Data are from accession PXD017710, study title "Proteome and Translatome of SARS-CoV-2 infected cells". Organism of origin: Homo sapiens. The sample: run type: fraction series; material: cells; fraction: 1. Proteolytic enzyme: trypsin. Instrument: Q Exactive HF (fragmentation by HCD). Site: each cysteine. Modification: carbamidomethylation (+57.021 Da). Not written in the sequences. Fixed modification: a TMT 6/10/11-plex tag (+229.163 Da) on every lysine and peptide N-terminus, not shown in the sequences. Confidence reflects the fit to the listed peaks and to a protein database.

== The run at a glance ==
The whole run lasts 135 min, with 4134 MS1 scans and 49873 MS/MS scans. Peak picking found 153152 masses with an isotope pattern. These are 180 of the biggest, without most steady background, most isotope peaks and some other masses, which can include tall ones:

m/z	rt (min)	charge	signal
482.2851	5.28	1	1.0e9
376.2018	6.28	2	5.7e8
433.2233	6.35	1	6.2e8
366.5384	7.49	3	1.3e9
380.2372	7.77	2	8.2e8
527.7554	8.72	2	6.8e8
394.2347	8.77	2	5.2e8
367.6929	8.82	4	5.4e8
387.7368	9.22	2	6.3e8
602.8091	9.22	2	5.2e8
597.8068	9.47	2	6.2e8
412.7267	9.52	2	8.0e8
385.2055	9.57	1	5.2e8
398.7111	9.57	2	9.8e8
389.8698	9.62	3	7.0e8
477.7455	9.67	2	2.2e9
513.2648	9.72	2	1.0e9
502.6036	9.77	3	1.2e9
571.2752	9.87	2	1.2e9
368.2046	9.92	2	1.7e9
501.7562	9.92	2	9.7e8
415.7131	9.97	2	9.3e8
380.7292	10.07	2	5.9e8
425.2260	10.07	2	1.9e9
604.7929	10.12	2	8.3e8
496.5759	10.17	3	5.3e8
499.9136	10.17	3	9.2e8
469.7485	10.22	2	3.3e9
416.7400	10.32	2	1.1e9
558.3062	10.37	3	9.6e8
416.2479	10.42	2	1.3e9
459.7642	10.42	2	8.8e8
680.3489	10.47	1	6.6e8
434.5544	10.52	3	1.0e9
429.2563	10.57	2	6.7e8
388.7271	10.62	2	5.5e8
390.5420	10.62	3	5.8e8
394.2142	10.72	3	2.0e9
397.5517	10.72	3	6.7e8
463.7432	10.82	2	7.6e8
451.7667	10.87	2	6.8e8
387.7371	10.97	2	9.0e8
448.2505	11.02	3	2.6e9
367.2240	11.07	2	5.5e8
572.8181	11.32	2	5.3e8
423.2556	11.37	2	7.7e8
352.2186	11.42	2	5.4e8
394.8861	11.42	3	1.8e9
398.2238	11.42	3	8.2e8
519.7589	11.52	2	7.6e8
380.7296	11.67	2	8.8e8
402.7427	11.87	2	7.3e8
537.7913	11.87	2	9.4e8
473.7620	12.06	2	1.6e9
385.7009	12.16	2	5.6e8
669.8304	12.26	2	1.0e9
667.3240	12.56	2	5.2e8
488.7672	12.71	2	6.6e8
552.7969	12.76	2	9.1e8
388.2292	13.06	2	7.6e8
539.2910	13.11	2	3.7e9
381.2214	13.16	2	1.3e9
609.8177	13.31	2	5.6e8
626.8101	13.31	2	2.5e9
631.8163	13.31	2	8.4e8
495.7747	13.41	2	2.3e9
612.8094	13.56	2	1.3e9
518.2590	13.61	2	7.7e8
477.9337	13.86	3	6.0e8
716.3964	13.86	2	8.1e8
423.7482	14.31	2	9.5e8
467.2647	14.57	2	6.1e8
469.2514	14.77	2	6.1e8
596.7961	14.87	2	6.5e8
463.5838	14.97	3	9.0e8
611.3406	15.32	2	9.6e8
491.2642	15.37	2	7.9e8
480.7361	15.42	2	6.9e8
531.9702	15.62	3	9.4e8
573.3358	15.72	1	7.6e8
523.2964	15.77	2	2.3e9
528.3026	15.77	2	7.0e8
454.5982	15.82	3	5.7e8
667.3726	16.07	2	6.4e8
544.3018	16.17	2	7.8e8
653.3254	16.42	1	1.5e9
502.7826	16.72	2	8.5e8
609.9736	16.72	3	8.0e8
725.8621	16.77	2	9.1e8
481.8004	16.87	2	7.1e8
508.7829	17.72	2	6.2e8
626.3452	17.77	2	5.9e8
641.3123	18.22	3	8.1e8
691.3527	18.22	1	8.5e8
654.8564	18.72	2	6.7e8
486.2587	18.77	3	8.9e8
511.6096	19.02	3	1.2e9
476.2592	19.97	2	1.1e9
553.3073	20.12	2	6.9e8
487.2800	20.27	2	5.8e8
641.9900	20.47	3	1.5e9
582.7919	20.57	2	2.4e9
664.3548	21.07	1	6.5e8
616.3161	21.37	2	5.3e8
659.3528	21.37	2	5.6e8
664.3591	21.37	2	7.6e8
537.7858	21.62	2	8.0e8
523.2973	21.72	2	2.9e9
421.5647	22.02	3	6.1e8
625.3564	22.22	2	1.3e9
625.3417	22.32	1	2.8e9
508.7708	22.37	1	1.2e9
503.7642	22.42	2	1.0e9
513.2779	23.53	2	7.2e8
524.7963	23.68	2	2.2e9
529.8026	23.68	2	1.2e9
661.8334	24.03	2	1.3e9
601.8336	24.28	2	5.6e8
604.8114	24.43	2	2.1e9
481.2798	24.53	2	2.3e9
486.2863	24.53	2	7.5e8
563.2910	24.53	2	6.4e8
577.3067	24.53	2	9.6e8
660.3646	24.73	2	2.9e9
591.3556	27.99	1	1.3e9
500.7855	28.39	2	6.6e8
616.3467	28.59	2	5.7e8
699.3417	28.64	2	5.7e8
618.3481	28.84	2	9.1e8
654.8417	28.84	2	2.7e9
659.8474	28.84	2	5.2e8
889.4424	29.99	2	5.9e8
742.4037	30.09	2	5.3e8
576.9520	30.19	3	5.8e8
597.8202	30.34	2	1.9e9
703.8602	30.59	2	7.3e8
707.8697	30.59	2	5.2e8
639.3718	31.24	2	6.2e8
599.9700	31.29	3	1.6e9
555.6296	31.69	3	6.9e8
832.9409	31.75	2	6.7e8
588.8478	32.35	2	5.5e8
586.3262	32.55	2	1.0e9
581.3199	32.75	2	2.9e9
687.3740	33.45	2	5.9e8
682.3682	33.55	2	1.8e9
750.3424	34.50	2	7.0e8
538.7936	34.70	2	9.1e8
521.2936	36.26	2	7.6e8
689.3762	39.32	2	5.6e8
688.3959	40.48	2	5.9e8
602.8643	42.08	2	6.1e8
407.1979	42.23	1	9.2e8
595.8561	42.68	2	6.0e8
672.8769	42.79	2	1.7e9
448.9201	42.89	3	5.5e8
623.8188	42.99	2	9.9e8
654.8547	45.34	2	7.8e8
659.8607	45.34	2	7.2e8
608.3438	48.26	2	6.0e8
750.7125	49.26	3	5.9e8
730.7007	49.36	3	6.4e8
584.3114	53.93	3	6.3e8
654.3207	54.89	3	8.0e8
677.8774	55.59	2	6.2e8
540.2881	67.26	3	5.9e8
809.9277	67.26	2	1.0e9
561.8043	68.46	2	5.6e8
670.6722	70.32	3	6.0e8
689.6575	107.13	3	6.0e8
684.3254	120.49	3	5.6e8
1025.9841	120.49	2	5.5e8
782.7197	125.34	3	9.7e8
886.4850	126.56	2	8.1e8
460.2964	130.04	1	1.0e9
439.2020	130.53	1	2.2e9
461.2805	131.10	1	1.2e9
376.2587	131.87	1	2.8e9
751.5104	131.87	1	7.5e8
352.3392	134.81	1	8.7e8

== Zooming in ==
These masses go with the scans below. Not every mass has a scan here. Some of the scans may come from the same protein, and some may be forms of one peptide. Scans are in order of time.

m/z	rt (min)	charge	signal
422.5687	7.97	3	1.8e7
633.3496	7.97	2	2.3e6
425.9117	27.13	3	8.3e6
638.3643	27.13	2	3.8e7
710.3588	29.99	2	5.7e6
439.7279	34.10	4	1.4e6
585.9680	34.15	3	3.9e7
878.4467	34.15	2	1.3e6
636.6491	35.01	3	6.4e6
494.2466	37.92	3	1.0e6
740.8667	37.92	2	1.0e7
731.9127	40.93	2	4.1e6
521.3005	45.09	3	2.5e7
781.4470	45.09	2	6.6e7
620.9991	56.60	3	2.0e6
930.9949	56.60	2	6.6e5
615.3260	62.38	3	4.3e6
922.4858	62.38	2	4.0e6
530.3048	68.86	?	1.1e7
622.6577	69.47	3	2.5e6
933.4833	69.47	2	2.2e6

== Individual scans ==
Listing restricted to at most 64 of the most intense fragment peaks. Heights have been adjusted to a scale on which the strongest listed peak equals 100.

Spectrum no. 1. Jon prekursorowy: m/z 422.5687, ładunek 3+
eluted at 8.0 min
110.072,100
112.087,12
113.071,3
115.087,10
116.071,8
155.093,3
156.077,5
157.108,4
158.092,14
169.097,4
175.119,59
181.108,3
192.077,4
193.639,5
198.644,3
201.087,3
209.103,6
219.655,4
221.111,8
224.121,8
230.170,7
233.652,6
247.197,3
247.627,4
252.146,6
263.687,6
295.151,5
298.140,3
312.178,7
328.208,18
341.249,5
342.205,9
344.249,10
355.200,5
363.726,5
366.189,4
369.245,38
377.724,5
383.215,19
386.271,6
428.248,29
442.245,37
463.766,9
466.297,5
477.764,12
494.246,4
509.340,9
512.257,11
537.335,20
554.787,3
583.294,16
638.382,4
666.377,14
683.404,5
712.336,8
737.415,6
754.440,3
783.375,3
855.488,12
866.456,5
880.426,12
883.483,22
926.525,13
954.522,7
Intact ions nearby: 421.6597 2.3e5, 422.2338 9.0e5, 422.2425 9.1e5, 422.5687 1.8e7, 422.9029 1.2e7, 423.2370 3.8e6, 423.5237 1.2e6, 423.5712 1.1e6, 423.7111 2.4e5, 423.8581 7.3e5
Hits:
- RPAEAEAHR - near certain
Explained peaks:
175.119  y1
312.178  y2
383.215  y3
512.257  y4
583.294  y5
712.336  y6
783.375  y7
880.426  y8
386.271  b1
193.639  b1^2
683.404  b4
342.205  b4^2
754.440  b5
377.724  b5^2
883.483  b6
442.245  b6^2
954.522  b7
477.764  b7^2
157.108  y1-H2O
158.092  y1-NH3
295.151  y2-NH3
366.189  y3-NH3
494.246  y4-H2O
247.627  y4-H2O^2
466.297  b2-NH3
233.652  b2-NH3^2
537.335  b3-NH3
666.377  b4-NH3
737.415  b5-NH3
866.456  b6-NH3
855.488  a6
926.525  a7
169.097  PA internal
181.108  AH-CO internal
201.087  AE internal
209.103  AH internal
298.140  PAE internal
110.072  imm. H
112.087  imm. R-NH3
230.170  cleaved tag

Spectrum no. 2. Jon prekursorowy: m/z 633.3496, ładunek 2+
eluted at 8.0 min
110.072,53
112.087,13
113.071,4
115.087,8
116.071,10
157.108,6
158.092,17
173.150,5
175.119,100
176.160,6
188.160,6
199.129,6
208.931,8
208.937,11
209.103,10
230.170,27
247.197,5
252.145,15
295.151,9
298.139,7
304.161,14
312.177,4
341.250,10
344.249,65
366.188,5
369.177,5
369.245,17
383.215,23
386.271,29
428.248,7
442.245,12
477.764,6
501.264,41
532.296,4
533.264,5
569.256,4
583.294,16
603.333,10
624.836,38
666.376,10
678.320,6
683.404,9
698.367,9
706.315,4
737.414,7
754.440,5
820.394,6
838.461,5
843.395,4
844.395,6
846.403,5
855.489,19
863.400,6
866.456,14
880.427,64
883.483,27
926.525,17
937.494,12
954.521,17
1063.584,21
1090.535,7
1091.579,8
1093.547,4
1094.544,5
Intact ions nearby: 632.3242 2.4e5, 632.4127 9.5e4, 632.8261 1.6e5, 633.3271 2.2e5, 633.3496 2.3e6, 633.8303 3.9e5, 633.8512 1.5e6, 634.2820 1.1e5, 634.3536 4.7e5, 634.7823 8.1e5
The same neutral mass as scan 1, in a different charge state and at about the same time. The peaks in common include scan 1's b6^2, b7, b7^2, y1, y2, y3, y5 and y8.
Hits:
- RPAEAEAHR - near certain
Explained peaks:
175.119  y1
312.177  y2
383.215  y3
583.294  y5
880.427  y8
386.271  b1
683.404  b4
754.440  b5
883.483  b6
442.245  b6^2
954.521  b7
477.764  b7^2
1091.579  b8
157.108  y1-H2O
158.092  y1-NH3
295.151  y2-NH3
366.188  y3-NH3
863.400  y8-NH3
666.376  b4-NH3
737.414  b5-NH3
866.456  b6-NH3
937.494  b7-NH3
855.489  a6
926.525  a7
1063.584  a8
624.836  prec-NH3^2
209.103  AH internal
298.139  PAE internal
369.177  PAEA internal
569.256  PAEAEA internal
110.072  imm. H
112.087  imm. R-NH3
230.170  cleaved tag

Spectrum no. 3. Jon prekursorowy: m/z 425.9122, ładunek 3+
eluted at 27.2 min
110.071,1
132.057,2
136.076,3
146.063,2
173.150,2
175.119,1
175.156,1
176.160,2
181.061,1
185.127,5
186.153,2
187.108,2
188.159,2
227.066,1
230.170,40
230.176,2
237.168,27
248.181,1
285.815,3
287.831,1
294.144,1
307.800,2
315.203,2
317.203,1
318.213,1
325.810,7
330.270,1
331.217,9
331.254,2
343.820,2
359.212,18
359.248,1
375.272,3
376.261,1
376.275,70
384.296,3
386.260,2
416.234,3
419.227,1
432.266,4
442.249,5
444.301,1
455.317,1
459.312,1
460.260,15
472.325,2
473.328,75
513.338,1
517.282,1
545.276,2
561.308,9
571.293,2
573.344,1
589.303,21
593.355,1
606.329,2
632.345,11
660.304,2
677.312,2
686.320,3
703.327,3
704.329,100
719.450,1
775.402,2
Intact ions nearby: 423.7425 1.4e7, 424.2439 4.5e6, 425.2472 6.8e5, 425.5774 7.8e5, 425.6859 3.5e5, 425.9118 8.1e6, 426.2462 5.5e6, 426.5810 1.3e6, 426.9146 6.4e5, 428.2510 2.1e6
Hits:
- ETEDVPK - near certain
Explained peaks:
376.275  y1
473.328  y2
237.168  y2^2
359.212  b1
460.260  b2
589.303  b3
704.329  b4
359.248  y1-NH3
455.317  y2-H2O
442.249  b2-H2O
571.293  b3-H2O
686.320  b4-H2O
331.217  a1
432.266  a2
561.308  a3
230.170  cleaved tag

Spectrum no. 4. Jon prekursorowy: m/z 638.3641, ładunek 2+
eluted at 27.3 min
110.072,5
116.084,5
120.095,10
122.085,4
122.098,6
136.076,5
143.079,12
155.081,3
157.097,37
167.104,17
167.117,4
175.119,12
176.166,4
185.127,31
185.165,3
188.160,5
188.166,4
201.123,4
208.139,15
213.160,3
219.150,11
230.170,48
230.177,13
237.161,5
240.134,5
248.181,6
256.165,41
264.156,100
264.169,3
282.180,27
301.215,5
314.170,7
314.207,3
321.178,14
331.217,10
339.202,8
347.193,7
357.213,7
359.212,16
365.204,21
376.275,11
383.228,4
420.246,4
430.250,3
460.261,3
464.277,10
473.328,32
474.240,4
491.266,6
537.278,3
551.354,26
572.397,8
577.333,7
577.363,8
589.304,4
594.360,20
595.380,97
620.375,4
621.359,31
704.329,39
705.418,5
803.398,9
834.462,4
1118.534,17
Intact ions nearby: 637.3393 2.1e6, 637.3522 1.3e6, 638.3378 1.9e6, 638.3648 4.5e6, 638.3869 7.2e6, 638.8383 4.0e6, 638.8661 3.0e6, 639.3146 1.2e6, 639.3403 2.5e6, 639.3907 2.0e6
Same neutral mass as scan 3, in a different charge state and at about the same time. Shared peaks include that scan's b1, b2, b3, b4, y1 and y2.
Hits:
- ETEDVPK - very likely
Explained peaks:
376.275  y1
473.328  y2
572.397  y3
359.212  b1
460.261  b2
589.304  b3
704.329  b4
803.398  b5
331.217  a1
230.170  cleaved tag

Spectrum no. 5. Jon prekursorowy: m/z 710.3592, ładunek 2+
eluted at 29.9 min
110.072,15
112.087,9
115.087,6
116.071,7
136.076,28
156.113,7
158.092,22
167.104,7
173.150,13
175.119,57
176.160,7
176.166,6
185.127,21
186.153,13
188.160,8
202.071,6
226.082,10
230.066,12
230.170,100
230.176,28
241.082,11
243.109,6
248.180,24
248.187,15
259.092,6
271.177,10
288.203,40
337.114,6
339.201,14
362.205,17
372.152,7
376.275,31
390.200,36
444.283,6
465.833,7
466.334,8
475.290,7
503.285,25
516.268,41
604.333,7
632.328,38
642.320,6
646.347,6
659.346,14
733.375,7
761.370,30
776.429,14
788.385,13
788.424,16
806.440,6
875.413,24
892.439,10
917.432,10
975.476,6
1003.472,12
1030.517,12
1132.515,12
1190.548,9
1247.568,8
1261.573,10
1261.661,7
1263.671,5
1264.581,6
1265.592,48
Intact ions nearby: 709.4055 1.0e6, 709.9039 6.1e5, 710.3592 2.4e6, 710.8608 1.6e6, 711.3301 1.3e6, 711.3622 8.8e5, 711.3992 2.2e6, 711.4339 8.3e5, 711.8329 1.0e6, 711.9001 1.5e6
Hits:
- CLEENQELR - near certain
Explained peaks:
175.119  y1
288.203  y2
659.346  y5
788.385  y6
917.432  y7
1030.517  y8
390.200  b1
503.285  b2
632.328  b3
761.370  b4
875.413  b5
1003.472  b6
1132.515  b7
158.092  y1-NH3
271.177  y2-NH3
642.320  y5-NH3
362.205  a1
475.290  a2
604.333  a3
733.375  a4
975.476  a6
372.152  ENQ internal
112.087  imm. R-NH3
230.170  cleaved tag

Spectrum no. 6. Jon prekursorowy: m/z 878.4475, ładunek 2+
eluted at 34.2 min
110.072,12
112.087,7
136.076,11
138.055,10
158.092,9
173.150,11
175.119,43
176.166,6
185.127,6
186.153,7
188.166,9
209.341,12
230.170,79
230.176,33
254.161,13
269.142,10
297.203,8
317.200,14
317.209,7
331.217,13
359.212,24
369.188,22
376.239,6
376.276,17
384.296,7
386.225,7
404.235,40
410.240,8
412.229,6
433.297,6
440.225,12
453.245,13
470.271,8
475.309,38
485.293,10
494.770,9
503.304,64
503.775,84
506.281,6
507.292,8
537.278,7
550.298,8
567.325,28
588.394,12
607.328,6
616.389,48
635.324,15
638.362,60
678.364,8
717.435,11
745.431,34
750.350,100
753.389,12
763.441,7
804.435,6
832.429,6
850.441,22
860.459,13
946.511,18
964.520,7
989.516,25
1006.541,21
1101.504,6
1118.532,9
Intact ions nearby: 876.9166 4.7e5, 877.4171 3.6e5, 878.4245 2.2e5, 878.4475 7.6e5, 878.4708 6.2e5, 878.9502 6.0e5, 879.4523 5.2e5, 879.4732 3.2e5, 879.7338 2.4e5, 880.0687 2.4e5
Hits:
- EFEDPRDAPPPTR - near certain
Explained peaks:
175.119  y1
470.271  y4
567.325  y5
638.362  y6
753.389  y7
1006.541  y9
503.775  y9^2
359.212  b1
506.281  b2
635.324  b3
750.350  b4
1118.532  b7
158.092  y1-NH3
453.245  y4-NH3
550.298  y5-NH3
989.516  y9-NH3
494.770  y9-H2O^2
1101.504  b7-NH3
331.217  a1
607.328  a3
254.161  PR internal
369.188  DPR internal
440.225  PRDA internal
537.278  PRDAP internal
112.087  imm. R-NH3
230.170  cleaved tag

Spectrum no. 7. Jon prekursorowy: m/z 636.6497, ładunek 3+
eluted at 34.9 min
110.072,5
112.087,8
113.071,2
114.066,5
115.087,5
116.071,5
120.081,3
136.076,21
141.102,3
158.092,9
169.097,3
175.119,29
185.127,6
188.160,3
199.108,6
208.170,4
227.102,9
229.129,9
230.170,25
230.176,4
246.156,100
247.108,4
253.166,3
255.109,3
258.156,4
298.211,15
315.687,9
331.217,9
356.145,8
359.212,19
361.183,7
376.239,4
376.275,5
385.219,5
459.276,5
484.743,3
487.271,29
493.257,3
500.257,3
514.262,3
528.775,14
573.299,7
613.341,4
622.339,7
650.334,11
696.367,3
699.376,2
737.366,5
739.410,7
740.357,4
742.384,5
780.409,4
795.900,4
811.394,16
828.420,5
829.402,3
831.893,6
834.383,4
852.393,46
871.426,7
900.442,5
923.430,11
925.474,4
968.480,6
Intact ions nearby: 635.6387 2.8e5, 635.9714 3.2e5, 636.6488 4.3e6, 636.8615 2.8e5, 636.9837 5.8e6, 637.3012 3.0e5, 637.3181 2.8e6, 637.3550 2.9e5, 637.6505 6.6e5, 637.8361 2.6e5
Hits:
- EQYSDAPEEIRDAR - near certain
Explained peaks:
175.119  y1
246.156  y2
361.183  y3
315.687  y5^2
493.257  y8^2
528.775  y9^2
359.212  b1
487.271  b2
650.334  b3
737.366  b4
852.393  b5
923.430  b6
831.893  b12^2
158.092  y1-NH3
229.129  y2-NH3
500.257  y4-NH3
613.341  y5-NH3
742.384  y6-NH3
871.426  y7-NH3
968.480  y8-NH3
484.743  y8-NH3^2
834.383  b5-H2O
331.217  a1
459.276  a2
622.339  a3
141.102  AP-CO internal
169.097  AP internal
199.108  PE-CO internal
227.102  PE internal
356.145  PEE internal
385.219  IRD internal
514.262  EIRD internal
740.357  PEEIRD internal
112.087  imm. R-NH3
136.076  imm. Y
230.170  cleaved tag

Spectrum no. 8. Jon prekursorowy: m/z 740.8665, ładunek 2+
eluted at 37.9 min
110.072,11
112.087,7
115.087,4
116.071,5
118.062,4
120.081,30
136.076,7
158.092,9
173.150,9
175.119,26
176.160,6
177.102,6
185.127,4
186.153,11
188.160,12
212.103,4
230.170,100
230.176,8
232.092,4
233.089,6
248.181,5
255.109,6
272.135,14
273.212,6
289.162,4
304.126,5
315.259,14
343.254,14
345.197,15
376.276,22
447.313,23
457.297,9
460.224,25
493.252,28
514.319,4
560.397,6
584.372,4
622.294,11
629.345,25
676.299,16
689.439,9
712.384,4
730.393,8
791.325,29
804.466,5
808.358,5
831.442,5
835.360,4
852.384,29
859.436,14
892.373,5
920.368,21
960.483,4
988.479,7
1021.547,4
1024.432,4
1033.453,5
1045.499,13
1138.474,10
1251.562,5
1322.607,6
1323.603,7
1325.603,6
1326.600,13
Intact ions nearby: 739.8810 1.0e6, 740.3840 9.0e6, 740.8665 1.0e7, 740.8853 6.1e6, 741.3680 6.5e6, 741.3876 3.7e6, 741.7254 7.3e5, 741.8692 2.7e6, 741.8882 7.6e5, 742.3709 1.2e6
Hits:
- LNGDTEEGFNR - near certain
Explained peaks:
175.119  y1
289.162  y2
493.252  y4
622.294  y5
852.384  y7
1024.432  y9
1138.474  y10
343.254  b1
457.297  b2
514.319  b3
629.345  b4
730.393  b5
859.436  b6
988.479  b7
1045.499  b8
158.092  y1-NH3
272.135  y2-NH3
835.360  y7-NH3
712.384  b5-H2O
315.259  a1
831.442  a6
960.483  a7
112.087  imm. R-NH3
120.081  imm. F
230.170  cleaved tag

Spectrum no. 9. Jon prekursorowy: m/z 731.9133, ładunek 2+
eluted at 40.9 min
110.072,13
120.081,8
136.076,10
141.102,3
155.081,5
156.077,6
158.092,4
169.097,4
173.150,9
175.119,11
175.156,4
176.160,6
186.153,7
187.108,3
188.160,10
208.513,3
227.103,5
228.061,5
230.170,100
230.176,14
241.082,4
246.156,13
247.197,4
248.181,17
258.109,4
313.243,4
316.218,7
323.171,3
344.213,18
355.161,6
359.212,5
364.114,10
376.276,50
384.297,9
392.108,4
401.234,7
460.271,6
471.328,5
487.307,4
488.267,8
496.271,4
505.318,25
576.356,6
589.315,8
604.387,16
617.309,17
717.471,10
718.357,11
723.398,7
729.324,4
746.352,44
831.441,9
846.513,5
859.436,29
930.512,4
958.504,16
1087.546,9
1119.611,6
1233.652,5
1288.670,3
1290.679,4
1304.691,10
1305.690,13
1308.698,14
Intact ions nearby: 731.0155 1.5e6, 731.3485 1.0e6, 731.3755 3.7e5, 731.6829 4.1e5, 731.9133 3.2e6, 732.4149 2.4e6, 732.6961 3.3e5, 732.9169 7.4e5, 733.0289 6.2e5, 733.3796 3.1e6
Hits:
- NGSEELVEK - near certain
Explained peaks:
376.276  y1
505.318  y2
604.387  y3
717.471  y4
846.513  y5
1119.611  y8
344.213  b1
401.234  b2
488.267  b3
617.309  b4
746.352  b5
859.436  b6
958.504  b7
1087.546  b8
487.307  y2-H2O
729.324  b5-NH3
316.218  a1
460.271  a3
589.315  a4
718.357  a5
831.441  a6
930.512  a7
723.398  prec-NH3^2
230.170  cleaved tag

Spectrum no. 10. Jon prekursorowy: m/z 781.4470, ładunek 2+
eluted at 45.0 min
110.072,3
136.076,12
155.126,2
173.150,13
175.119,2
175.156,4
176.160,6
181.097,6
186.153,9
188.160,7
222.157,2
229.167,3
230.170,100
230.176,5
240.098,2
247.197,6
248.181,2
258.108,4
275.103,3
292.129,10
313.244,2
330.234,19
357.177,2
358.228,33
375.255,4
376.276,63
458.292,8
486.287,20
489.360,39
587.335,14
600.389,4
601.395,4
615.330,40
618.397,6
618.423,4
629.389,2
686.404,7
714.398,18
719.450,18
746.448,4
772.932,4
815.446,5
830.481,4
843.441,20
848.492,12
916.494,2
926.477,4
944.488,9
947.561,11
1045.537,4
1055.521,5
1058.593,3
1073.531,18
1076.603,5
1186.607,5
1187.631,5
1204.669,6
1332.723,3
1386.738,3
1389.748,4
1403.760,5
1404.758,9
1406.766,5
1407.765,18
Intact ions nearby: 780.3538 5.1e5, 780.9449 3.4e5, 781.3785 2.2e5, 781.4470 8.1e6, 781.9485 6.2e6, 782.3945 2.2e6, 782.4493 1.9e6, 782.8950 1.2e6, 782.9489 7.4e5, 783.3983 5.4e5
Hits:
- QQEVETELK - near certain
Explained peaks:
376.276  y1
489.360  y2
618.397  y3
719.450  y4
848.492  y5
947.561  y6
1076.603  y7
1204.669  y8
358.228  b1
486.287  b2
615.330  b3
714.398  b4
843.441  b5
944.488  b6
1073.531  b7
1186.607  b8
600.389  y3-H2O
830.481  y5-H2O
1058.593  y7-H2O
1187.631  y8-NH3
926.477  b6-H2O
1055.521  b7-H2O
330.234  a1
458.292  a2
587.335  a3
686.404  a4
815.446  a5
916.494  a6
1045.537  a7
772.932  prec-NH3^2
240.098  QE-H2O internal
258.108  QE internal
357.177  QEV internal
230.170  cleaved tag

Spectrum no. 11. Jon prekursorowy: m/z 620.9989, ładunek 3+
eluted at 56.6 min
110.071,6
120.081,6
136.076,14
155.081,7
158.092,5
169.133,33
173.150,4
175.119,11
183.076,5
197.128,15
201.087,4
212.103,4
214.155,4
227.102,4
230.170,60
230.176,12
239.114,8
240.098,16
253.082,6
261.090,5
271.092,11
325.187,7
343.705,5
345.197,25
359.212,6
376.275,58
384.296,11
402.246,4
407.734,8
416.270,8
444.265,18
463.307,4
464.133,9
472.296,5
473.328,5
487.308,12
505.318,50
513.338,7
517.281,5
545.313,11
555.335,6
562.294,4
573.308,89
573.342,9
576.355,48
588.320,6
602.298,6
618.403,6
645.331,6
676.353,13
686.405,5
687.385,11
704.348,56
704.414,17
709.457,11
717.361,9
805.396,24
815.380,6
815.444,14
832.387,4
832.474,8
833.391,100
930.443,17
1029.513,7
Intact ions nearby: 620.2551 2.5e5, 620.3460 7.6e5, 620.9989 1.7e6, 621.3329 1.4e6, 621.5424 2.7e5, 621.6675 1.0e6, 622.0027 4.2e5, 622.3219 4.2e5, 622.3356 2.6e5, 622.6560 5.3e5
Hits:
- DVEMEPVQQAEK - near certain
Explained peaks:
376.275  y1
505.318  y2
576.355  y3
704.414  y4
832.474  y5
345.197  b1
444.265  b2
573.308  b3
704.348  b4
833.391  b5
930.443  b6
1029.513  b7
487.308  y2-H2O
686.405  y4-H2O
687.385  y4-NH3
343.705  y4-H2O^2
815.444  y5-NH3
407.734  y5-H2O^2
815.380  b5-H2O
416.270  a2
545.313  a3
676.353  a4
805.396  a5
169.133  PV-CO internal
183.076  AE-H2O internal
197.128  PV internal
201.087  AE internal
227.102  EP internal
261.090  EM internal
325.187  PVQ internal
230.170  cleaved tag

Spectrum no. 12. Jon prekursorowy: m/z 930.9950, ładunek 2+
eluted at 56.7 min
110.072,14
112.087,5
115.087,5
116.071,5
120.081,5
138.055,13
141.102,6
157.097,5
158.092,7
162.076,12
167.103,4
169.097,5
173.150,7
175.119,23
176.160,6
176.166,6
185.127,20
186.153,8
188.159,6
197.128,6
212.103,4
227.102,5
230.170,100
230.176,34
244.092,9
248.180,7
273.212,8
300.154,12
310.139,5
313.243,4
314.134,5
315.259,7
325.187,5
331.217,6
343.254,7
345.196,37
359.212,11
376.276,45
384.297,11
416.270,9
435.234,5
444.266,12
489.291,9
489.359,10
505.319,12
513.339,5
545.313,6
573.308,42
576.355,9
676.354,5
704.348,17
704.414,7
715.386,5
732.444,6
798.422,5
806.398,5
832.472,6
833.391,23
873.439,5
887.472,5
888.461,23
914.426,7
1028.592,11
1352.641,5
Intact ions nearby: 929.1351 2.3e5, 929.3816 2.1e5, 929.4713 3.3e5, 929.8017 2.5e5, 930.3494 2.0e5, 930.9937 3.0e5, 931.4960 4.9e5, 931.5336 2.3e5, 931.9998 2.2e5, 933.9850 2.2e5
Same neutral mass as scan 11, at another charge and at about the same time. The peaks in common include scan 11's b3, b4, b5, y1, y2, y3, y4 and y5.
Hits:
- DVEMEPVQQAEK - near certain
Explained peaks:
376.276  y1
505.319  y2
576.355  y3
704.414  y4
832.472  y5
1028.592  y7
345.196  b1
444.266  b2
573.308  b3
704.348  b4
833.391  b5
416.270  a2
545.313  a3
676.354  a4
325.187  PVQ internal
230.170  cleaved tag

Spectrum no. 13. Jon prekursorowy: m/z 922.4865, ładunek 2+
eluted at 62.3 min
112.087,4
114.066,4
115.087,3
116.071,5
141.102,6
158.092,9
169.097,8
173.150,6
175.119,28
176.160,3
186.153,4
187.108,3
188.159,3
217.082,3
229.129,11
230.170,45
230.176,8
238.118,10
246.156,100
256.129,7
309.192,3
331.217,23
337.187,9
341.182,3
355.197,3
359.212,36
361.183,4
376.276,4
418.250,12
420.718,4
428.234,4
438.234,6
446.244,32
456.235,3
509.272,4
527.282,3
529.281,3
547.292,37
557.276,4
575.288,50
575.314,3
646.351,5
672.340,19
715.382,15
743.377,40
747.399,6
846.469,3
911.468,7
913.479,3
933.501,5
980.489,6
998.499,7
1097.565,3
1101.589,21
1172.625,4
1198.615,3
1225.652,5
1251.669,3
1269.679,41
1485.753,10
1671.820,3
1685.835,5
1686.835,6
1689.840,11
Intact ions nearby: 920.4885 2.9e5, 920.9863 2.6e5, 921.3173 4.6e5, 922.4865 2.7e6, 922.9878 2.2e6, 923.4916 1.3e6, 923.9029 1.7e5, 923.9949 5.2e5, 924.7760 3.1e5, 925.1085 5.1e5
Hits:
- ESEPAPASVTALTDAR - near certain
Explained peaks:
175.119  y1
246.156  y2
361.183  y3
575.314  y5
646.351  y6
747.399  y7
846.469  y8
933.501  y9
1101.589  y11
1172.625  y12
1269.679  y13
1485.753  y15
359.212  b1
446.244  b2
575.288  b3
672.340  b4
743.377  b5
911.468  b7
998.499  b8
1097.565  b9
1198.615  b10
158.092  y1-NH3
229.129  y2-NH3
1251.669  y13-H2O
428.234  b2-H2O
557.276  b3-H2O
980.489  b8-H2O
331.217  a1
418.250  a2
547.292  a3
715.382  a5
913.479  prec-H2O^2
141.102  PA-CO internal
169.097  PA internal
187.108  SV internal
217.082  SE internal
238.118  PAS-H2O internal
256.129  PAS internal
337.187  PAPA internal
355.197  PASV internal
527.282  PASVTA internal
112.087  imm. R-NH3
230.170  cleaved tag

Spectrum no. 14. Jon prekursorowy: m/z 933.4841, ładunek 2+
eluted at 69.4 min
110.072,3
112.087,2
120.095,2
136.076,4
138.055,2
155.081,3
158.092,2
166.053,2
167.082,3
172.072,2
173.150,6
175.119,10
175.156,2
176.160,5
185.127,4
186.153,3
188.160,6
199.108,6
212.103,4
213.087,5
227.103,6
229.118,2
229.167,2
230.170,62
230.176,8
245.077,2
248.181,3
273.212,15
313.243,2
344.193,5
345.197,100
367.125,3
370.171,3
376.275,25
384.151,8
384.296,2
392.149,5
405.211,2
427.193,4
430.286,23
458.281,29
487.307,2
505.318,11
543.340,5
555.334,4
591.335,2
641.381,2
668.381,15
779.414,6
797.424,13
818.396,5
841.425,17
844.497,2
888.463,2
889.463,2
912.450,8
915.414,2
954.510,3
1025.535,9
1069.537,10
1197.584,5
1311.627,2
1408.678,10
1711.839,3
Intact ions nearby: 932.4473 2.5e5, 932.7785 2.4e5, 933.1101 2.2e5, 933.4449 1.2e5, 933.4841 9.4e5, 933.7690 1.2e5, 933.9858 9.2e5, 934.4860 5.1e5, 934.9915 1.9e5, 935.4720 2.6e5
Hits:
- DLPNGDIDEYEK - near certain
Explained peaks:
376.275  y1
505.318  y2
668.381  y3
797.424  y4
912.450  y5
1025.535  y6
1197.584  y8
1311.627  y9
1408.678  y10
345.197  b1
458.281  b2
555.334  b3
841.425  b6
954.510  b7
1069.537  b8
487.307  y2-H2O
779.414  y4-H2O
430.286  a2
172.072  NG internal
212.103  PN internal
229.118  DI internal
245.077  DE internal
384.151  PNGD internal
136.076  imm. Y
230.170  cleaved tag

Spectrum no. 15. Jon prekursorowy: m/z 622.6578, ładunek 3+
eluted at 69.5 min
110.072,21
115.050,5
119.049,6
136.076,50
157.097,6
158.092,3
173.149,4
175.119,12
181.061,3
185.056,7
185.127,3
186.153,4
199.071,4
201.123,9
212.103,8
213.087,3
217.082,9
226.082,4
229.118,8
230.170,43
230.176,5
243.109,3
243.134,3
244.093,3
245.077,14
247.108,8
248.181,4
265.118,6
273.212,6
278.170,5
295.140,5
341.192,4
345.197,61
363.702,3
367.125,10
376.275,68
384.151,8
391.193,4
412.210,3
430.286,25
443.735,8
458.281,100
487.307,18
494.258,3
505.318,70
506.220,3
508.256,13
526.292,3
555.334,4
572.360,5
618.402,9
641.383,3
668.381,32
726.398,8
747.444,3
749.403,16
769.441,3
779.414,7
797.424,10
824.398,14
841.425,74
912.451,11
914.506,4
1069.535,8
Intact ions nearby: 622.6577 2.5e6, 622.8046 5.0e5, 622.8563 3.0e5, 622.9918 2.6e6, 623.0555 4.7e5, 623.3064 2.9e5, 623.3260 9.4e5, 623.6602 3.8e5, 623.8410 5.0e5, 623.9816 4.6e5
Same neutral mass as scan 14, in a different charge state and at about the same time. Shared peaks include that scan's b3, b6, b8, y1, y2, y3, y4 and y5.
Hits:
- DLPNGDIDEYEK - near certain
Explained peaks:
376.275  y1
505.318  y2
668.381  y3
797.424  y4
912.451  y5
345.197  b1
458.281  b2
555.334  b3
726.398  b5
841.425  b6
1069.535  b8
487.307  y2-H2O
779.414  y4-H2O
824.398  b6-NH3
430.286  a2
201.123  DI-CO internal
212.103  PN internal
217.082  DE-CO internal
229.118  DI internal
245.077  DE internal
384.151  PNGD internal
136.076  imm. Y
230.170  cleaved tag

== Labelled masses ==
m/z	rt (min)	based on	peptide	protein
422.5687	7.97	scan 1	RPAEAEAHR	FLOT2
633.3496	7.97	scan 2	RPAEAEAHR	FLOT2
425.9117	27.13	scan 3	ETEDVPK	RNMT
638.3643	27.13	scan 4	ETEDVPK	RNMT
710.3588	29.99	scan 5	CLEENQELR	IKBKG
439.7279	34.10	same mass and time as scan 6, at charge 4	EFEDPRDAPPPTR	SNRNP70
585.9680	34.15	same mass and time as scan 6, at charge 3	EFEDPRDAPPPTR	SNRNP70
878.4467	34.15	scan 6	EFEDPRDAPPPTR	SNRNP70
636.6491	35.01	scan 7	EQYSDAPEEIRDAR	NGDN
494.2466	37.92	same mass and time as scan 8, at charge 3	LNGDTEEGFNR	DDX50
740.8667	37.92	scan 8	LNGDTEEGFNR	DDX50
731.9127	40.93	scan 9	NGSEELVEK	ILKAP
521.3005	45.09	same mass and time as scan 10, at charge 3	QQEVETELK	SNRNP70
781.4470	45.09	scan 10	QQEVETELK	SNRNP70
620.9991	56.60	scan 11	DVEMEPVQQAEK	ROCK1
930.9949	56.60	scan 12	DVEMEPVQQAEK	ROCK1
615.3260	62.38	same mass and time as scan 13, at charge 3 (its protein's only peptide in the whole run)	ESEPAPASVTALTDAR	HSF1 (rests on one peptide)
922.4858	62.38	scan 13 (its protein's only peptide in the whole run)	ESEPAPASVTALTDAR	HSF1 (rests on one peptide)
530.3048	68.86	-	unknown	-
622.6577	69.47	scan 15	DLPNGDIDEYEK	DDX50
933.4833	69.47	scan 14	DLPNGDIDEYEK	DDX50

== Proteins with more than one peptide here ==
- Scans 6 and 10: 2 peptides of U1 small nuclear ribonucleoprotein 70 kDa (SNRNP70, P08621). These scans cover residues 47-59 and 79-87 of its 437 residues.
- Scans 8, 14 and 15: 2 peptides of ATP-dependent RNA helicase DDX50 (DDX50, Q9BQ39). These scans cover residues 70-80 and 95-106 of its 737 residues.